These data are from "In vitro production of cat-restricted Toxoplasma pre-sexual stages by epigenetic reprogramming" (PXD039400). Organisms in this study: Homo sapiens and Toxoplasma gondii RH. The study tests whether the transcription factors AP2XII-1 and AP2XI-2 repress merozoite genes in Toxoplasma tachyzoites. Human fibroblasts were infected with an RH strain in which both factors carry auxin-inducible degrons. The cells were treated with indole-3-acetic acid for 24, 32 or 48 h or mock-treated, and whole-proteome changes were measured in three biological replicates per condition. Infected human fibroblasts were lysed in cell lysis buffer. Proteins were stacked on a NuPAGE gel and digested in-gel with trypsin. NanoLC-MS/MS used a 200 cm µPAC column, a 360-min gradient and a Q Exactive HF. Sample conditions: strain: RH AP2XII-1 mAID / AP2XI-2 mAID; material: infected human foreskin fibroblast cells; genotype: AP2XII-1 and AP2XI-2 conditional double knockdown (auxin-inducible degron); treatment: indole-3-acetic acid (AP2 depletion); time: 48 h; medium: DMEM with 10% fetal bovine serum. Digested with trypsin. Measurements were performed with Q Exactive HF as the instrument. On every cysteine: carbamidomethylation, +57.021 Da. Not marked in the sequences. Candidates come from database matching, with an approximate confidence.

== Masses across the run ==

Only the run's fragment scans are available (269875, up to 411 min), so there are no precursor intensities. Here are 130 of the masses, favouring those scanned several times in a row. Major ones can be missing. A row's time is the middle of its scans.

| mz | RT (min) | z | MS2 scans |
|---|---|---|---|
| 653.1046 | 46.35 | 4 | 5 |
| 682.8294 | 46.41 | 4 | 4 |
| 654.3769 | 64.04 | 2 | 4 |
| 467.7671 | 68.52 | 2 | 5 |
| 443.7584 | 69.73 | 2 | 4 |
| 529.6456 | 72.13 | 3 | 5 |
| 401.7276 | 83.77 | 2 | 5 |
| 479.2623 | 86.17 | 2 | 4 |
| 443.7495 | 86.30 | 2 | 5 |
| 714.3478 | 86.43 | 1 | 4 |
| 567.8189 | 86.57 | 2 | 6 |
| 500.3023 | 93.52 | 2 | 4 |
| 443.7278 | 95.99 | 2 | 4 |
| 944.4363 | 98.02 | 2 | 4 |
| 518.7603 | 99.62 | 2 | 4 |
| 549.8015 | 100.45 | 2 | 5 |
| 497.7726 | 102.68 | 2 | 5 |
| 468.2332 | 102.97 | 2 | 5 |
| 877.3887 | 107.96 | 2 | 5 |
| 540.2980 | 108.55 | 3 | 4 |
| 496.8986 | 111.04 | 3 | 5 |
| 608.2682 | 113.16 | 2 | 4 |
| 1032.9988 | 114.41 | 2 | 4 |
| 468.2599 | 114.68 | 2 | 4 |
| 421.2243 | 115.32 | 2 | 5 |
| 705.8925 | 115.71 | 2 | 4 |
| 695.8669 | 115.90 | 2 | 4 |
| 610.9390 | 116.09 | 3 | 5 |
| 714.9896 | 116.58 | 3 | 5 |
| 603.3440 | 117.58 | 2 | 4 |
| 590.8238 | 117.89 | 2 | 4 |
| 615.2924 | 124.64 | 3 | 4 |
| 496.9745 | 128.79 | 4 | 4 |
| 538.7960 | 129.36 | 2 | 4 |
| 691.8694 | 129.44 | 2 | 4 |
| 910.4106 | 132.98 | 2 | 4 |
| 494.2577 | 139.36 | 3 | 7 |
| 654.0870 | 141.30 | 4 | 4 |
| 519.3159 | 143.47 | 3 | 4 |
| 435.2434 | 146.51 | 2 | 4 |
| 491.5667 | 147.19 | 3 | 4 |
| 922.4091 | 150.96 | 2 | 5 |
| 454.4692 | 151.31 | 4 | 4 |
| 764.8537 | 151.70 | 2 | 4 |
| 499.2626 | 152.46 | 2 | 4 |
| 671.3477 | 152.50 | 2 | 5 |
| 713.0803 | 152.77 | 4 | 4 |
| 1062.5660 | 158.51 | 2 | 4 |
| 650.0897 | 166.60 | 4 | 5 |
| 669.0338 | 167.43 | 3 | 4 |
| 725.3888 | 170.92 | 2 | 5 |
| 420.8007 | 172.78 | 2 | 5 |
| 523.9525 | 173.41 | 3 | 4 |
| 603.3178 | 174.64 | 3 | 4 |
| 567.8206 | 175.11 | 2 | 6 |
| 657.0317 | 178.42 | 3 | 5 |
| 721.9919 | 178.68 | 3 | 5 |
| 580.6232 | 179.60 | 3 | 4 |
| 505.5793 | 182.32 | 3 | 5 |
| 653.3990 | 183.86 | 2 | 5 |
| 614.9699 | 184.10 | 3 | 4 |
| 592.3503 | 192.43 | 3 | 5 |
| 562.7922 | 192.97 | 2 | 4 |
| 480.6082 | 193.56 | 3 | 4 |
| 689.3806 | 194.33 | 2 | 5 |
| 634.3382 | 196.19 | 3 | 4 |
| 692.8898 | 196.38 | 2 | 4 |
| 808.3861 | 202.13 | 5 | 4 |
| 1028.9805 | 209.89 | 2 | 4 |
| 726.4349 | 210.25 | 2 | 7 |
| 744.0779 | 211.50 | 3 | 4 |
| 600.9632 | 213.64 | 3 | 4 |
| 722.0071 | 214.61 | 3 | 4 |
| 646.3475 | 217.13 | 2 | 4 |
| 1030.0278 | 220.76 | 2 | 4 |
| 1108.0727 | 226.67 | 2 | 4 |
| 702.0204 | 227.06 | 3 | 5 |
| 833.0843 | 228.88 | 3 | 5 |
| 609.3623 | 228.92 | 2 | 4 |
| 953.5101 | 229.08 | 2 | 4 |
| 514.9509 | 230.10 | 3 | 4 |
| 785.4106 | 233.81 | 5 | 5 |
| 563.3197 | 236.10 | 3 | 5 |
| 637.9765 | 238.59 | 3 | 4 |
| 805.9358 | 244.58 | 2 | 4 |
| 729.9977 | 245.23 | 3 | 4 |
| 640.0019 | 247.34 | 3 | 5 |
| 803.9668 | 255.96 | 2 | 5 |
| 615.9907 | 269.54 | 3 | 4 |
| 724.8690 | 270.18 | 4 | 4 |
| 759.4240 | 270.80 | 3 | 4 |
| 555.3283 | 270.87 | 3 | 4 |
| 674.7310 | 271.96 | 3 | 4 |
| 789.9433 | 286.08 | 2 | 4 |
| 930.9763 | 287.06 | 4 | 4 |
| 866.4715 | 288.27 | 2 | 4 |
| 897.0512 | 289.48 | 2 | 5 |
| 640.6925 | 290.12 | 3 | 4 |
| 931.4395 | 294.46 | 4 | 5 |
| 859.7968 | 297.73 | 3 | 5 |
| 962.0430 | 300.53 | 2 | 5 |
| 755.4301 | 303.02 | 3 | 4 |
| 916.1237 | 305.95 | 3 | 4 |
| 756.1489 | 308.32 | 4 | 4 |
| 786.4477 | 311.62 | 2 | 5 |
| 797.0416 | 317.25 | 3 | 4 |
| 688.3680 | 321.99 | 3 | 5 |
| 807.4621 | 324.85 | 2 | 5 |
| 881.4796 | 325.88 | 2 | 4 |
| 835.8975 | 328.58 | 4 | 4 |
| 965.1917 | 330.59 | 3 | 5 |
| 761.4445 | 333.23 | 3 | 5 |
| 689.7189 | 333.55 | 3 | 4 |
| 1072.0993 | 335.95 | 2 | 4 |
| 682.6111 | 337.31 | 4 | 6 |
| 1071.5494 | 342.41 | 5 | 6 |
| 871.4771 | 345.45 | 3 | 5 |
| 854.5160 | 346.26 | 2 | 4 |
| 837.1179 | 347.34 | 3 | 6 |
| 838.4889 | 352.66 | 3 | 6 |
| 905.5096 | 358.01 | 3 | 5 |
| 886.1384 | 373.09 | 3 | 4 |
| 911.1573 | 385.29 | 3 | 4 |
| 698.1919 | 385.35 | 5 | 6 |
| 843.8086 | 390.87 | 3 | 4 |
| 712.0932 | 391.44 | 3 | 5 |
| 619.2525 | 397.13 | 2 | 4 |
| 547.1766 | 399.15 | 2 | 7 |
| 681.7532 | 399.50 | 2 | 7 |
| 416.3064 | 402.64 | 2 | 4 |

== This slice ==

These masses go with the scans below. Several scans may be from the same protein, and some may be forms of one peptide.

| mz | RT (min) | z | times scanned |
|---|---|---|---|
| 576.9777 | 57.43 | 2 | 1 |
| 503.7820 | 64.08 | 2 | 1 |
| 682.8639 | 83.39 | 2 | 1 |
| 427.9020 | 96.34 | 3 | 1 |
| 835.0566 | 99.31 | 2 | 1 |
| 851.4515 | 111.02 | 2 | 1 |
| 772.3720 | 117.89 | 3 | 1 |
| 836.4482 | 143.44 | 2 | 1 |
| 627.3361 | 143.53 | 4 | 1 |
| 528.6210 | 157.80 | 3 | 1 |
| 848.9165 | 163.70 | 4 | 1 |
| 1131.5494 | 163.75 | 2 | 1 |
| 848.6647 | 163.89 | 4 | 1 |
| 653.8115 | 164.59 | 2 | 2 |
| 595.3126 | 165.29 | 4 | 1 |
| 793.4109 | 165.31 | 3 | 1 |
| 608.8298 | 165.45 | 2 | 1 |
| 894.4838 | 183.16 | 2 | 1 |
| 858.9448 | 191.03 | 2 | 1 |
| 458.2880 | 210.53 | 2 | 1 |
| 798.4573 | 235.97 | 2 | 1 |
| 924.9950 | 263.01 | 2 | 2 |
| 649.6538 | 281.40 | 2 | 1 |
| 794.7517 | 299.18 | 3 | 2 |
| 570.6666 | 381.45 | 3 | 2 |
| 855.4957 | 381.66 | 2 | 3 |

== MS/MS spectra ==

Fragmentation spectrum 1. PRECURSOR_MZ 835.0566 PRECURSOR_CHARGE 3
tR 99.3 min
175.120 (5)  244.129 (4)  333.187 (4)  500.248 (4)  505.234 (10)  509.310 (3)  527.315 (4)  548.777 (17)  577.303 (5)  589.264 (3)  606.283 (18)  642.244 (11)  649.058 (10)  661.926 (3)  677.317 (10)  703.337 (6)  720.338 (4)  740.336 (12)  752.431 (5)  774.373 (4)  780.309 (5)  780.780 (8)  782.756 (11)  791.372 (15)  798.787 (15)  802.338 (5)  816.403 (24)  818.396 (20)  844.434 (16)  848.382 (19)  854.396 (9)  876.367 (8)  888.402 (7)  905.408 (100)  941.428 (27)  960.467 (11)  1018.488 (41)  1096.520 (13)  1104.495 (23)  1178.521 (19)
Top hit: SGVLGLGPAPNSNCCLGGNATGDASR as its M+1 isotope, likely, 80% or SGVLGLGPAPN(deam)SNCCLGGNATGDASR, unlikely, 10% or SGVLGLGPAPNSN(deam)CCLGGNATGDASR, unlikely, 5%
Peak labels, taking the likeliest candidate: 175.120 (y1), 244.129 (b3), 333.187 (y3), 505.234 (y5), 509.310 (b6-H2O), 527.315 (b6), 589.264 (y6-NH3), 606.283 (y6), 677.317 (y7), 752.431 (b9), 791.372 (y8), 848.382 (y9), 905.408 (y10), 1018.488 (y11), 1178.521 (y12)

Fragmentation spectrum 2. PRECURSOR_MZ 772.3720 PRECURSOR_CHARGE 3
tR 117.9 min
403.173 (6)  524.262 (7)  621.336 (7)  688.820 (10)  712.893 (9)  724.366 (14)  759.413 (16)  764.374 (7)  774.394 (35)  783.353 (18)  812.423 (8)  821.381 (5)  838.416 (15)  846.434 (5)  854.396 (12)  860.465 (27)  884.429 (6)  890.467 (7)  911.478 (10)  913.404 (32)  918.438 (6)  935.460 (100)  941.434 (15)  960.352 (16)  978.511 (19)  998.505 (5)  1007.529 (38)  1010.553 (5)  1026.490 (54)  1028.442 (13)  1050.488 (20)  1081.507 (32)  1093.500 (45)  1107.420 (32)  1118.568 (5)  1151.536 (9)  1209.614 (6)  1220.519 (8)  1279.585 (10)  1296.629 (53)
Top hit: PVSTVHVSGNWTDPNSLDAYR, probable, 90%
Peak labels: 621.336 (b6), 724.366 (y6), 821.381 (y7-NH3), 838.416 (y7), 918.438 (y8-NH3), 935.460 (y8), 978.511 (b10), 1050.488 (y9), 1151.536 (y10)

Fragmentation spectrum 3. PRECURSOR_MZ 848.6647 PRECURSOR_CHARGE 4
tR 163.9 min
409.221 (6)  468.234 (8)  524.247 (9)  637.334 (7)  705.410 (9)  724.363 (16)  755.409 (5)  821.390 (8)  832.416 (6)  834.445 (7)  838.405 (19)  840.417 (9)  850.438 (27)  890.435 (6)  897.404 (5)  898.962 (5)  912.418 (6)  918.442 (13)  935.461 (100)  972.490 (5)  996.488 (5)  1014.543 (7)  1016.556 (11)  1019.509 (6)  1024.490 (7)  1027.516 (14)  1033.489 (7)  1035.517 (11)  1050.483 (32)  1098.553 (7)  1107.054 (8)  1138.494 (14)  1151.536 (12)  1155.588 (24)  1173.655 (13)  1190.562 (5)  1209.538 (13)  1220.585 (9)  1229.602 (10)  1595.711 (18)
Relative to scan 2, the neutral mass is about 1076.54 Da heavier. The peaks in common include that scan's y6, y7, y8, y9 and y10.
Top hit: DGNTGTLYVRPVSTVHVSGNWTDPNSLDAYR, probable, 90%
Peak labels: 409.221 (y3), 468.234 (y8^2+), 524.247 (y4), 637.334 (y5), 724.363 (y6), 838.405 (y7), 898.962 (b17^2+), 918.442 (y8-NH3), 935.461 (y8), 1019.509 (b20-NH3^2+), 1050.483 (y9), 1151.536 (y10), 1220.585 (b23-NH3^2+), 1595.711 (y14)

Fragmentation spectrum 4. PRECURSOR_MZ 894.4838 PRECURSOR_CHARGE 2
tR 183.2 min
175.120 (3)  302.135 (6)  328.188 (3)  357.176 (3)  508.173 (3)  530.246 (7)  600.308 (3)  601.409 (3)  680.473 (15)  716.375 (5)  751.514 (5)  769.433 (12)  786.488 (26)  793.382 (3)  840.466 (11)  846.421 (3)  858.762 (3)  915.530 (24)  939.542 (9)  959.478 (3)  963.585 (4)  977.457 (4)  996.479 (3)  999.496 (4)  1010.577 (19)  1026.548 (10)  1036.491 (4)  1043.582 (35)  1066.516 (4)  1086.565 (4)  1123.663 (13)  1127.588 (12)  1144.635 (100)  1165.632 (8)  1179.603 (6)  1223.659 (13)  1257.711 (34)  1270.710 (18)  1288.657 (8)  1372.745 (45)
Top hit: SDVLDITQEGQSIIIR as its M+1 isotope, confident, 99%
Peak labels: 175.120 (y1), 302.135 (b3), 328.188 (internal DVL), 530.246 (b5), 601.409 (y5), 786.488 (y7), 915.530 (y8), 1026.548 (y9-NH3), 1043.582 (y9), 1144.635 (y10), 1257.711 (y11), 1372.745 (y12)

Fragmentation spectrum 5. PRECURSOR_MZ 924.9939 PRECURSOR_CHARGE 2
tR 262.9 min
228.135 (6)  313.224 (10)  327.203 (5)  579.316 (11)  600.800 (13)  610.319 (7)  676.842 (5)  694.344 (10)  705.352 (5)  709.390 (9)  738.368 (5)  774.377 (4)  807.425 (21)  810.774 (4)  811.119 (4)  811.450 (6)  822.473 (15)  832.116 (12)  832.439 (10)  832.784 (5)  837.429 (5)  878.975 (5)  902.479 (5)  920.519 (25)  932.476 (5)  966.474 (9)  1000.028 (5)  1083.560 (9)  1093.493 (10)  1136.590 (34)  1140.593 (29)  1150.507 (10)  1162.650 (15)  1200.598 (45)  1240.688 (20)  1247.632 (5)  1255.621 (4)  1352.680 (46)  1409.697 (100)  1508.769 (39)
Top hit: IGGIVGPDGYILDFGDIK, confident, 99%
Peak labels: 228.135 (b3), 327.203 (internal GGIV), 579.316 (y5), 676.842 (y12^2+), 694.344 (y6), 705.352 (y13^2+), 709.390 (b8), 807.425 (y7), 920.519 (y8), 1140.593 (y10), 1255.621 (y11), 1352.680 (y12), 1409.697 (y13), 1508.769 (y14)

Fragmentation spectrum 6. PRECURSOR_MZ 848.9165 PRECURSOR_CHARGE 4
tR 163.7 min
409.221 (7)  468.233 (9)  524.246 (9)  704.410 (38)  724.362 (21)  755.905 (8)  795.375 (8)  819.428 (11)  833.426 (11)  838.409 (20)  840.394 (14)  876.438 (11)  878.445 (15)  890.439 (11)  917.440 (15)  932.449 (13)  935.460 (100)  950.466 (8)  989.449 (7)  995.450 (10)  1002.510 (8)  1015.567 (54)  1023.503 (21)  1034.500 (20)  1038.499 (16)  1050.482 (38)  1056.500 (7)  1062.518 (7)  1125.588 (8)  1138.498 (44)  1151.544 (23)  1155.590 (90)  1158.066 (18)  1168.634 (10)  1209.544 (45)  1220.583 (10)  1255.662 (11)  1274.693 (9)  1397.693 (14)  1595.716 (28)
Top hit: DGNTGTLYVRPVSTVHVSGNWTDPNSLDAYR as its M+1 isotope, probable, 85%
Peak labels: 409.221 (y3), 468.233 (y8^2+), 524.246 (y4), 724.362 (y6), 838.409 (y7), 917.440 (y8-H2O), 935.460 (y8), 1050.482 (y9), 1151.544 (y10), 1158.066 (y21^2+), 1220.583 (b23-NH3^2+), 1255.662 (b12-H2O), 1595.716 (y14)

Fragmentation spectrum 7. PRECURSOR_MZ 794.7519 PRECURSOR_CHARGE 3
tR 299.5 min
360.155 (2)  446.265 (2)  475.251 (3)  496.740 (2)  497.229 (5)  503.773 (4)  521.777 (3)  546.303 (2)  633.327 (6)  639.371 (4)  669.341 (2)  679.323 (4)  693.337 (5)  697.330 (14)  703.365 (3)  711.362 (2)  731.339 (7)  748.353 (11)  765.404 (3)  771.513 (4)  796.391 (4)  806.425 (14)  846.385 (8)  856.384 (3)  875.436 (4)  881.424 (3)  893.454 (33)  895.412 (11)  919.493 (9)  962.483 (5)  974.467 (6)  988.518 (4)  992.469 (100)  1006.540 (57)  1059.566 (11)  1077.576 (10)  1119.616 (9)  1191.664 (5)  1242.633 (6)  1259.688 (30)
Top hit: SLPDHFPVLLASLPFDSANVDK, probable, 90%
Peak labels: 360.155 (internal PFD), 475.251 (y4), 496.740 (y9^2+), 503.773 (b9^2+), 633.327 (y6), 669.341 (a6), 679.323 (b6-H2O), 693.337 (internal PDHFPV), 697.330 (b6), 748.353 (y7), 875.436 (b8-H2O), 893.454 (b8), 895.412 (y8), 974.467 (y9-H2O), 988.518 (b9-H2O), 992.469 (y9), 1006.540 (b9), 1119.616 (b10), 1259.688 (b12-H2O)

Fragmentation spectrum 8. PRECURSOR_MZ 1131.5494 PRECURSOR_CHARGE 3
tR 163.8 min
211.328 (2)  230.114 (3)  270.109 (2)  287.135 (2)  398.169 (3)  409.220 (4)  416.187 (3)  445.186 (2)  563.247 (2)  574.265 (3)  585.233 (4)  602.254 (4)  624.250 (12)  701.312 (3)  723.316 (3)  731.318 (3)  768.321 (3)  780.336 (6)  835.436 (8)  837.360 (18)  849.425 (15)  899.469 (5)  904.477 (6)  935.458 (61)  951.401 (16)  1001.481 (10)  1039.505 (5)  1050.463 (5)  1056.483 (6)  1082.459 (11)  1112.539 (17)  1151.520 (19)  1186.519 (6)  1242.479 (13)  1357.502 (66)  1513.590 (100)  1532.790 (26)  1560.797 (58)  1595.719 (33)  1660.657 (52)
Top hit: DGNTGTLYVRPVSTVHVSGNWTDPNSLDAYR as its M+1 isotope, possible, 55%
Peak labels: 409.220 (y3), 445.186 (internal SGNW), 849.425 (b16^2+), 935.458 (y8), 1112.539 (b21-NH3^2+), 1151.520 (y10), 1560.797 (b15), 1595.719 (y14)

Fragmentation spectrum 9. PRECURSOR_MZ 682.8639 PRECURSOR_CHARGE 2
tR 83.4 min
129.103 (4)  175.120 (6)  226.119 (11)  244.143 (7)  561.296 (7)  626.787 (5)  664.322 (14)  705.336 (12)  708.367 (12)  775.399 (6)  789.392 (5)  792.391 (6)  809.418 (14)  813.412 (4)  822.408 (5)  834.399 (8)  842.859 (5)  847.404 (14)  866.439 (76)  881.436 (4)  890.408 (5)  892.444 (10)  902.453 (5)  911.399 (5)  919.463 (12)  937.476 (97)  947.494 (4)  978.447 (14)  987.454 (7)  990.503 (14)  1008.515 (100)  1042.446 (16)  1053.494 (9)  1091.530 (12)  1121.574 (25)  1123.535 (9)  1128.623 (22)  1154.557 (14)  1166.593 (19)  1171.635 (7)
Top hit: ATALAAGTFASVER, confident, 99%
Peak labels: 175.120 (y1), 226.119 (b3-H2O), 561.296 (y5), 708.367 (y6), 792.391 (y7-NH3), 809.418 (y7), 866.439 (y8), 919.463 (y9-H2O), 937.476 (y9), 990.503 (y10-H2O), 1008.515 (y10)

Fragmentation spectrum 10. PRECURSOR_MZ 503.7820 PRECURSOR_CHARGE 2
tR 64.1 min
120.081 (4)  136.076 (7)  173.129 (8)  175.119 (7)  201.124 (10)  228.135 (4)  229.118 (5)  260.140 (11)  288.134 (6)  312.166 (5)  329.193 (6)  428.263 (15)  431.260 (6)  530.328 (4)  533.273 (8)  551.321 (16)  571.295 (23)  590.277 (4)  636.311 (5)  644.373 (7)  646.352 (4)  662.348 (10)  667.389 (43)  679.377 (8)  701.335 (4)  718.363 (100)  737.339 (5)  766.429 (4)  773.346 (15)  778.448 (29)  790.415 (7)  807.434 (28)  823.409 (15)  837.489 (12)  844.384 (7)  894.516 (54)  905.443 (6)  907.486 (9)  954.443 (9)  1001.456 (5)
Top hit: VEVQFSAVK, confident, 99%
Peak labels: 120.081 (imm. F), 201.124 (a2), 229.118 (b2), 551.321 (y5), 662.348 (y6-NH3), 679.377 (y6), 778.448 (y7), 907.486 (y8)

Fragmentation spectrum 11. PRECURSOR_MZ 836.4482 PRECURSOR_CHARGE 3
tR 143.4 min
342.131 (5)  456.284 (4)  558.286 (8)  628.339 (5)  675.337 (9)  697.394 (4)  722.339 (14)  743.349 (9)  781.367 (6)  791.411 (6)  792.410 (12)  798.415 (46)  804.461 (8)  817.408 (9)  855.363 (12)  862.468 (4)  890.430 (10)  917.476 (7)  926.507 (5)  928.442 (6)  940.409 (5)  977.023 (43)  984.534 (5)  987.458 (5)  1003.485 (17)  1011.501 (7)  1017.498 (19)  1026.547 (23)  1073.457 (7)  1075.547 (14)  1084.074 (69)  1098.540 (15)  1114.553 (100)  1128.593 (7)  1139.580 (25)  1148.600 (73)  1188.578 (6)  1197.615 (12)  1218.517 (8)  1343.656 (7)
Top hit: LPEDVTEDSLRDVVLQHGDLKK as its M+1 isotope, probable, 90%
Peak labels: 342.131 (internal PED), 697.394 (y6), 798.415 (y21^3+), 804.461 (y14^2+), 926.507 (y16^2+), 977.023 (y17^2+), 1026.547 (y18^2+), 1075.547 (y19-NH3^2+), 1084.074 (y19^2+), 1139.580 (y20-H2O^2+), 1148.600 (y20^2+)

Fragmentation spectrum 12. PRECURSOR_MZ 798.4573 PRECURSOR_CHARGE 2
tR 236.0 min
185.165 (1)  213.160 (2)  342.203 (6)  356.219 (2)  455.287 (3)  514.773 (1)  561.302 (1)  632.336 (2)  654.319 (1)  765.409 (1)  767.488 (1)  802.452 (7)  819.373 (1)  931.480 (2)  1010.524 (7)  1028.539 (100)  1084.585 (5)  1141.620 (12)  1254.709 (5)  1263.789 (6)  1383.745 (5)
Top hit: LVELLPEGLAGELSR, confident, 99%
Peak labels: 185.165 (a2), 213.160 (b2), 342.203 (b3), 356.219 (internal ELL), 455.287 (b4), 514.773 (y10^2+), 561.302 (y5), 632.336 (y6), 802.452 (y8), 931.480 (y9), 1010.524 (y10-H2O), 1028.539 (y10), 1141.620 (y11), 1254.709 (y12), 1383.745 (y13)

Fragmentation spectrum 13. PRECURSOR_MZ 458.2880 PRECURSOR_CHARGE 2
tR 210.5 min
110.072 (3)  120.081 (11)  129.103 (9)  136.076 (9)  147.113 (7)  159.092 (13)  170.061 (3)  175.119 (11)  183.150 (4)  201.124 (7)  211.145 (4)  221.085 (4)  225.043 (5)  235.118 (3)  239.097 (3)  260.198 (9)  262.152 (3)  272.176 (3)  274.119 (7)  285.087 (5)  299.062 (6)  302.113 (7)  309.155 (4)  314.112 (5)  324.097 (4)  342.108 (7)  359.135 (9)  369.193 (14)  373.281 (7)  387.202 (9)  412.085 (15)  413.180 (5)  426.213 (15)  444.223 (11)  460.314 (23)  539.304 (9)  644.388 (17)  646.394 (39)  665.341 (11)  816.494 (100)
Top hit: VGLWSILK, confident, 99%
Peak labels: 129.103 (a2), 147.113 (y1), 159.092 (imm. W), 201.124 (internal SI), 260.198 (y2), 274.119 (internal WS), 369.193 (internal LWS-H2O), 373.281 (y3), 387.202 (internal LWS), 444.223 (internal GLWS), 460.314 (y4), 646.394 (y5), 816.494 (y7)

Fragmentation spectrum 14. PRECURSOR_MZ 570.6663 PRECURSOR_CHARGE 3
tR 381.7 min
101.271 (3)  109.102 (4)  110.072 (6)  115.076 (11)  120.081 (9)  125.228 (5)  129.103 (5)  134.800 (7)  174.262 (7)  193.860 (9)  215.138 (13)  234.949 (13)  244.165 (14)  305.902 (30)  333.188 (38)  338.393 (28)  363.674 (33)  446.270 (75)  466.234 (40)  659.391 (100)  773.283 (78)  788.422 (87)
Top hit: EGSPLVLLLENVIASR, probable, 90%
Peak labels: 333.188 (y3), 446.270 (y4), 466.234 (b5-H2O), 659.391 (y6), 788.422 (y7)

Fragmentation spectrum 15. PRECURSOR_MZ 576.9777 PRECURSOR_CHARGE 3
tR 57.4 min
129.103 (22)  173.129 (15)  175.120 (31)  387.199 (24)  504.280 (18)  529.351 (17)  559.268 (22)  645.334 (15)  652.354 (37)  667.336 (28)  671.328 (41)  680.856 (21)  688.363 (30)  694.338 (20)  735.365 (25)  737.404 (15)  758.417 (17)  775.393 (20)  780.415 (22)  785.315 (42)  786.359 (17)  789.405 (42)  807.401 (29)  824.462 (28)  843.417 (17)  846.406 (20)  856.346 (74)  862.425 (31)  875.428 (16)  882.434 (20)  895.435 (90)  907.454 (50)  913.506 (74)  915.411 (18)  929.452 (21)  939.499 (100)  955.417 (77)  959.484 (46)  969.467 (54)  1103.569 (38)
Top hit: SAPLASVGSGLHGSPHVR, probable, 90%
Peak labels: 175.120 (y1), 645.334 (y13^2+), 652.354 (y6), 680.856 (y14^2+), 737.404 (y15^2+), 789.405 (y7), 1103.569 (y11)

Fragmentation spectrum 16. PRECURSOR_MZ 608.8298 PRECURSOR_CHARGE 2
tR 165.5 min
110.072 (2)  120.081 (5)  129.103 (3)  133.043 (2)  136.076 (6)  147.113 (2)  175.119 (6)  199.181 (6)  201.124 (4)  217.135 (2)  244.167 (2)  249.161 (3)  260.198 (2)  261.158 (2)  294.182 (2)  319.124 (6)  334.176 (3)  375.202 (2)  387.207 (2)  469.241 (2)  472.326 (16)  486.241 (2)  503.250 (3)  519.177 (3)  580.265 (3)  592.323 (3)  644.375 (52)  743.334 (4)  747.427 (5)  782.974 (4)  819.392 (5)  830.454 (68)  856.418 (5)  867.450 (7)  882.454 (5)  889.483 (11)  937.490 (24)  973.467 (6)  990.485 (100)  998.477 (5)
Top hit: LLCWGDVVVR, confident, 99%
Peak labels: 133.043 (imm. C(cam)), 175.119 (y1), 199.181 (a2), 294.182 (y5^2+), 387.207 (b3), 472.326 (y4), 644.375 (y6), 830.454 (y7), 973.467 (y8-NH3), 990.485 (y8)

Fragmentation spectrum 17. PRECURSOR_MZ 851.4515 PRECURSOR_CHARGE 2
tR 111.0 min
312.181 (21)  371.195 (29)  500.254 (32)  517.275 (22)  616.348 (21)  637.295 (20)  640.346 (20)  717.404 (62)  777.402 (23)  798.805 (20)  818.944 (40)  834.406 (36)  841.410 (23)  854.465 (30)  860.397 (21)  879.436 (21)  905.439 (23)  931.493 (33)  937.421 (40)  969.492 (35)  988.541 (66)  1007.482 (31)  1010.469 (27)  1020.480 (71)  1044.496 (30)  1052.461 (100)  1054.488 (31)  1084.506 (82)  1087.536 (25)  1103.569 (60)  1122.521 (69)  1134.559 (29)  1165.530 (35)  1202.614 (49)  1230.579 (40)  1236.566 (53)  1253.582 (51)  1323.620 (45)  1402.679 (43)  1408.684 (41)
Top hit: LWAEVDGTTLVQNQK, probable, 90%
Peak labels: 500.254 (b4), 517.275 (y4), 616.348 (y5), 988.541 (y9), 1103.569 (y10), 1202.614 (y11)

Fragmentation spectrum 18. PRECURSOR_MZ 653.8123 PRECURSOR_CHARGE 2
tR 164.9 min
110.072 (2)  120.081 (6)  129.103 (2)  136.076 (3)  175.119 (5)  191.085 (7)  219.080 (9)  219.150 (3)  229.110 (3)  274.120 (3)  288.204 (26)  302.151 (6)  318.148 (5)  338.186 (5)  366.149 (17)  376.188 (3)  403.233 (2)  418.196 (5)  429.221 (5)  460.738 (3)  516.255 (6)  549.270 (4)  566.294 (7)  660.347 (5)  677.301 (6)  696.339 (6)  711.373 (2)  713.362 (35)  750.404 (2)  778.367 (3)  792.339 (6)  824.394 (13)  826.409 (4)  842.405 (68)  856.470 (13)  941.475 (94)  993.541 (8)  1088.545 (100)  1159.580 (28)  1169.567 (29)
Top hit: M(ox)AFVEFYDLR, confident, 99%
Peak labels: 120.081 (imm. F), 136.076 (imm. Y), 175.119 (y1), 191.085 (a2), 219.080 (b2), 288.204 (y2), 302.151 (b3-CH4SO), 366.149 (b3), 376.188 (internal FVE), 403.233 (y3), 549.270 (y4-NH3), 566.294 (y4), 696.339 (y5-NH3), 713.362 (y5), 824.394 (y6-H2O), 842.405 (y6), 941.475 (y7), 1088.545 (y8), 1159.580 (y9)

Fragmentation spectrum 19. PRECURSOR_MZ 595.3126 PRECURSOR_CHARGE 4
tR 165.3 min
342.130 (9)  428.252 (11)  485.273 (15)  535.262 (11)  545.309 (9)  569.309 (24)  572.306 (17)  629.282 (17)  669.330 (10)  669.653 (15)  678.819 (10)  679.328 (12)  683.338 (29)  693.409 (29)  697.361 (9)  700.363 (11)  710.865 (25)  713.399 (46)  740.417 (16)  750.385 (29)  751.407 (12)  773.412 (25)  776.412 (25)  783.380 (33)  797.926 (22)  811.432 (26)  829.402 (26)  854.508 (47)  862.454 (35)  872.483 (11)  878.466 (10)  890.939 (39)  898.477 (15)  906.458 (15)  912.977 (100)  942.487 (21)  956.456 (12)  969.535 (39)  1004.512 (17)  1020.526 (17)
Top hit: LPEDVTEDSLRDVVLQHGDLK, probable, 90%
Peak labels: 342.130 (internal PED), 569.309 (y5), 697.361 (y6), 740.417 (y13^2+), 797.926 (y14^2+), 862.454 (y15^2+), 912.977 (y16^2+)
Probably co-isolated: RTGAIVDVPVGEELLGR, 3+, precursor 594.34. Ions: 713.399 (b7), 773.412 (y7), 872.483 (y8), 969.535 (y9)

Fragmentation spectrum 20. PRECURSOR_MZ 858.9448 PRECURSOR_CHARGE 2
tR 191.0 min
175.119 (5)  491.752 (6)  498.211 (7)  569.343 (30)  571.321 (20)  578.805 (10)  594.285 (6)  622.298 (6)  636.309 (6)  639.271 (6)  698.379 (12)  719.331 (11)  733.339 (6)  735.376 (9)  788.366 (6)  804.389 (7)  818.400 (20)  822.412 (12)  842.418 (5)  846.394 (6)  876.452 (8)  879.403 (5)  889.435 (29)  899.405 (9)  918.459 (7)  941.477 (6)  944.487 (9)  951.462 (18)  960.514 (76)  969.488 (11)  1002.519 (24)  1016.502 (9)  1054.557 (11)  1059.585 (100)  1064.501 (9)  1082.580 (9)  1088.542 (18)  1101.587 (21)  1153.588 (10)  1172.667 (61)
Top hit: ENNWLVVYEPLPSR as its M+1 isotope, likely, 80%
Peak labels: 175.119 (y1), 569.343 (y5), 698.379 (y6), 960.514 (y8), 1059.585 (y9), 1172.667 (y10)

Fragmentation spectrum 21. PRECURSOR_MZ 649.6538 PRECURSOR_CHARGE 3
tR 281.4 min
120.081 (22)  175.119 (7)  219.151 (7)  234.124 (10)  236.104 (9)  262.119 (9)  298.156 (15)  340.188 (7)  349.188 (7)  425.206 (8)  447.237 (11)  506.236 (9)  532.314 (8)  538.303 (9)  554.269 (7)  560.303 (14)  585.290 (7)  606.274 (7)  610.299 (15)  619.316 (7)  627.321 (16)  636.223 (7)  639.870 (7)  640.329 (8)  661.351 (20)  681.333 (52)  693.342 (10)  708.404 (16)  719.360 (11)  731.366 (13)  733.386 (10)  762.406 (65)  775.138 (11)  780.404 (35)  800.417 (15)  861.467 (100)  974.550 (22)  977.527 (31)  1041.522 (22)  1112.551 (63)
Top hit: NFSPLEFANFVAYYHK, probable, 90%
Peak labels: 120.081 (imm. F), 234.124 (a2), 262.119 (b2), 340.188 (internal PLE), 447.237 (y3), 610.299 (y4), 681.333 (y5), 780.404 (y6), 1041.522 (y8), 1112.551 (y9)

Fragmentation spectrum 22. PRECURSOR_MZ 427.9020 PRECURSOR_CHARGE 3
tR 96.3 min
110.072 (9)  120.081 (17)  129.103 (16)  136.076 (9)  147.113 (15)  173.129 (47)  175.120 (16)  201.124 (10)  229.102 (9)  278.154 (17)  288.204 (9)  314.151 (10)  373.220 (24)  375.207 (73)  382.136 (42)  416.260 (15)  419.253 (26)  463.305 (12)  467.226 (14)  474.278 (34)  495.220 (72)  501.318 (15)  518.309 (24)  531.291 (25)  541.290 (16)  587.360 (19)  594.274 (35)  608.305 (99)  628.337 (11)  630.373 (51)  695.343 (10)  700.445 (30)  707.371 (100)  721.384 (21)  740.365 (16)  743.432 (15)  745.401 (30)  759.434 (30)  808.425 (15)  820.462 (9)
Top hit: SLDEHLIVPMK, confident, 99%
Peak labels: 110.072 (imm. H), 129.103 (y1-H2O), 147.113 (y1), 173.129 (a2), 201.124 (b2), 278.154 (y2), 375.207 (y3), 382.136 (internal DEH), 419.253 (y7^2+), 463.305 (internal HLIV), 474.278 (y4), 495.220 (internal LDEH), 541.290 (y9^2+), 587.360 (y5), 695.343 (b6), 700.445 (y6), 808.425 (b7)

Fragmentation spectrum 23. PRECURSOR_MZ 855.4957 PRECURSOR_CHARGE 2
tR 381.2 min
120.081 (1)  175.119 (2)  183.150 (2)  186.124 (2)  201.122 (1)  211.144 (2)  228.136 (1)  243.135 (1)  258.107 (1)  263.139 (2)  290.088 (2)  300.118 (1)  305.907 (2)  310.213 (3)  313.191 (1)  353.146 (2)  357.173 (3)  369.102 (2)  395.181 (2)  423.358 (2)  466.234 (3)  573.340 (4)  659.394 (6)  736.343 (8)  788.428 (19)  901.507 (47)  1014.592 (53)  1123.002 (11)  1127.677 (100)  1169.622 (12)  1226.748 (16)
Top hit: EGSPLVLLLENVIASR, probable, 90%
Peak labels: 175.119 (y1), 183.150 (internal PL-CO), 211.144 (internal PL), 243.135 (internal LE), 310.213 (internal PLV), 353.146 (b4-H2O), 466.234 (b5-H2O), 659.394 (y6), 788.428 (y7), 901.507 (y8), 1014.592 (y9), 1127.677 (y10), 1226.748 (y11)

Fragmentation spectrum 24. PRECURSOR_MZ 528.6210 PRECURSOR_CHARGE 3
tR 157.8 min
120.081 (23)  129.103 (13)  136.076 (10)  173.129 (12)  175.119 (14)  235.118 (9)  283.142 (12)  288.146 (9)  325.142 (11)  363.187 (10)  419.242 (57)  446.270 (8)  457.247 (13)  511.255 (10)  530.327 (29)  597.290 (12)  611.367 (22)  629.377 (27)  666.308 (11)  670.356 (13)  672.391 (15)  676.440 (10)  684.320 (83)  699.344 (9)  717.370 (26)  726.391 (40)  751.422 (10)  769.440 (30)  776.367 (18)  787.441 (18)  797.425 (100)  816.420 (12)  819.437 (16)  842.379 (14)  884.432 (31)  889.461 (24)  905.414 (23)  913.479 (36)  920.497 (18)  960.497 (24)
Top hit: HPALPLASLSSFSEK, confident, 99%
Peak labels: 120.081 (imm. F), 129.103 (y1-H2O), 235.118 (b2), 288.146 (b3-H2O), 363.187 (y3), 419.242 (b4), 597.290 (y5), 611.367 (b6-H2O), 629.377 (b6), 666.308 (y6-H2O), 684.320 (y6), 769.440 (b8-H2O), 787.441 (b8), 884.432 (y8)

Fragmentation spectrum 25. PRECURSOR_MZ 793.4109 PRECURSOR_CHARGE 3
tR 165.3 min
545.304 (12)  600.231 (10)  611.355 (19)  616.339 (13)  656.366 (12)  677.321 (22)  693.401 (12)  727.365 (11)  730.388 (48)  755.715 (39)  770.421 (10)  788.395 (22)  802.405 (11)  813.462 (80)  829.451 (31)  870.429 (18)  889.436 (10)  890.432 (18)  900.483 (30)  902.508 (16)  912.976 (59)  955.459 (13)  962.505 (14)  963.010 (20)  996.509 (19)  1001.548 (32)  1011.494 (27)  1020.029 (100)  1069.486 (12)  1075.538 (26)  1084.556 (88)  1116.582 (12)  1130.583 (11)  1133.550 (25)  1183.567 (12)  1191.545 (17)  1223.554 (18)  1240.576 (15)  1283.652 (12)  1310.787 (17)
Top hit: LPEDVTEDSLRDVVLQHGDLK, probable, 90%
Peak labels: 677.321 (b12-NH3^2+), 912.976 (y16^2+), 962.505 (y17^2+), 963.010 (y17^2+ iso1), 1011.494 (y18-NH3^2+), 1020.029 (y18^2+), 1075.538 (y19-H2O^2+), 1084.556 (y19^2+), 1116.582 (b20^2+)

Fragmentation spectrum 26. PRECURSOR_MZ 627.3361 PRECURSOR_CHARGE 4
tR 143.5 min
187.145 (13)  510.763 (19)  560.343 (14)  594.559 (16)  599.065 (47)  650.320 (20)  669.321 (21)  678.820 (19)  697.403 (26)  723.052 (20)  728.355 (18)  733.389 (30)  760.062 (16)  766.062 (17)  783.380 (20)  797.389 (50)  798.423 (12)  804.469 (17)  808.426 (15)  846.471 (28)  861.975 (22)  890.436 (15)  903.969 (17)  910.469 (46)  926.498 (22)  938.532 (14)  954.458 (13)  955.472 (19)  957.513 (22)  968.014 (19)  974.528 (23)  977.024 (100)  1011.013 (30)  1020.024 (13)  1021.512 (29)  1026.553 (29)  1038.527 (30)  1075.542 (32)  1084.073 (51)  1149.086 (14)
Relative to scan 19, the neutral mass is about 128.09 Da heavier. Shifted by that mass, divided by the ion's charge: scan 19's y5 to 697.403 (y6 here), y13^2+ to 804.469 (y14^2+ here), y14^2+ to 861.975 (y15^2+ here), y15^2+ to 926.498 (y16^2+ here), y16^2+ to 977.024 (y17^2+ here).
Top hit: LPEDVTEDSLRDVVLQHGDLKK, confident, 99%
Peak labels: 560.343 (y5), 599.065 (y21^4+), 697.403 (y6), 723.052 (y19^3+), 766.062 (y20^3+), 798.423 (y21^3+), 804.469 (y14^2+), 808.426 (y7-NH3), 861.975 (y15^2+), 926.498 (y16^2+), 938.532 (y8), 968.014 (y17-H2O^2+), 977.024 (y17^2+), 1026.553 (y18^2+), 1075.542 (y19-NH3^2+), 1084.073 (y19^2+)

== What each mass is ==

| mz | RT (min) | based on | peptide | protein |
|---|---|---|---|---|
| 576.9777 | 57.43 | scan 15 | SAPLASVGSGLHGSPHVR | 6-pyruvoyltetrahydropterin synthase (B9PZD4) |
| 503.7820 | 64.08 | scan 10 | VEVQFSAVK | RNA binding protein, putative (A0A0F7V2K0) |
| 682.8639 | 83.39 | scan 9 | ATALAAGTFASVER | Small ribosomal subunit protein mS29 (A0A7J6JWV4) |
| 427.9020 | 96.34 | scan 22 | SLDEHLIVPMK | 6-pyruvoyltetrahydropterin synthase (B9PZD4) |
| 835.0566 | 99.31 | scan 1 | SGVLGLGPAPNSNCCLGGNATGDASR as its M+1 isotope (uncertain) | 6-pyruvoyltetrahydropterin synthase (B9PZD4) |
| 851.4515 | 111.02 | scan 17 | LWAEVDGTTLVQNQK | Oxysterol-binding protein (V4ZN13) |
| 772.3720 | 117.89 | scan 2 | PVSTVHVSGNWTDPNSLDAYR | RNA binding protein, putative (A0A0F7V2K0) |
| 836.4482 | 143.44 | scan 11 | LPEDVTEDSLRDVVLQHGDLKK as its M+1 isotope | RNA binding protein, putative (A0A0F7V2K0) |
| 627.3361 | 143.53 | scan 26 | LPEDVTEDSLRDVVLQHGDLKK | RNA binding protein, putative (A0A0F7V2K0) |
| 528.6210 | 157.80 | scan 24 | HPALPLASLSSFSEK | Oxysterol-binding protein (V4ZN13) |
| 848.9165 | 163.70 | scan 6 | DGNTGTLYVRPVSTVHVSGNWTDPNSLDAYR as its M+1 isotope | RNA binding protein, putative (A0A0F7V2K0) |
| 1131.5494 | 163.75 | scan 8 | DGNTGTLYVRPVSTVHVSGNWTDPNSLDAYR as its M+1 isotope (uncertain) | RNA binding protein, putative (A0A0F7V2K0), if the peptide is right |
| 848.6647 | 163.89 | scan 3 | DGNTGTLYVRPVSTVHVSGNWTDPNSLDAYR | RNA binding protein, putative (A0A0F7V2K0) |
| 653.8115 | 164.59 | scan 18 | M(ox)AFVEFYDLR | RNA binding protein, putative (A0A0F7V2K0) |
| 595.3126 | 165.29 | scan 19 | LPEDVTEDSLRDVVLQHGDLK | RNA binding protein, putative (A0A0F7V2K0) |
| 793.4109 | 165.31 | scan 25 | LPEDVTEDSLRDVVLQHGDLK | RNA binding protein, putative (A0A0F7V2K0) |
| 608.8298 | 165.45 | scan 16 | LLCWGDVVVR | Oxysterol-binding protein (V4ZN13) |
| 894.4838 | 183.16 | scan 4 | SDVLDITQEGQSIIIR as its M+1 isotope | 6-pyruvoyltetrahydropterin synthase (B9PZD4) |
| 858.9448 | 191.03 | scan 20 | ENNWLVVYEPLPSR as its M+1 isotope (uncertain) | Small ribosomal subunit protein mS29 (A0A7J6JWV4), if the peptide is right |
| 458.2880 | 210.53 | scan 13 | VGLWSILK | Oxysterol-binding protein (V4ZN13) |
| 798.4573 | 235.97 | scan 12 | LVELLPEGLAGELSR | Small ribosomal subunit protein mS29 (A0A7J6JWV4) |
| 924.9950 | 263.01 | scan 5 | IGGIVGPDGYILDFGDIK | 6-pyruvoyltetrahydropterin synthase (B9PZD4) |
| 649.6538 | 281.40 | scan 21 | NFSPLEFANFVAYYHK | Small ribosomal subunit protein mS29 (A0A7J6JWV4) |
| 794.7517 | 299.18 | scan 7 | SLPDHFPVLLASLPFDSANVDK | Small ribosomal subunit protein mS29 (A0A7J6JWV4) |
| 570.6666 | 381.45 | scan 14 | EGSPLVLLLENVIASR | Oxysterol-binding protein (V4ZN13) |
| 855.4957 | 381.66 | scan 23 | EGSPLVLLLENVIASR | Oxysterol-binding protein (V4ZN13) |

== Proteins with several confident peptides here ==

- Scans 1, 4, 5, 15 and 22: 5 peptides of 6-pyruvoyltetrahydropterin synthase (BN1205_107220, B9PZD4, Toxoplasma gondii). These scans cover residues 75-92, 240-265, 353-370 and 379-405 of its 475 residues.
- Scans 2, 3, 6, 10, 11, 18, 19, 25 and 26: 6 peptides of RNA binding protein, putative (BN1205_064410, A0A0F7V2K0, Toxoplasma gondii). These scans cover residues 73-94, 103-112, 131-139 and 144-174 of its 414 residues. Scan 8 may belong here too.
- Scans 7, 9, 12 and 21: 4 peptides of Small ribosomal subunit protein mS29 (TGRH88_049610, A0A7J6JWV4, Toxoplasma gondii). These scans cover residues 219-254, 342-356 and 767-782 of its 816 residues. Scan 20 may belong here too.
- Scans 13, 14, 16, 17, 23 and 24: 5 peptides of Oxysterol-binding protein (TGVEG_264760, V4ZN13, Toxoplasma gondii). These scans cover residues 395-409, 607-622, 892-899, 1008-1017 and 1061-1075 of its 1308 residues.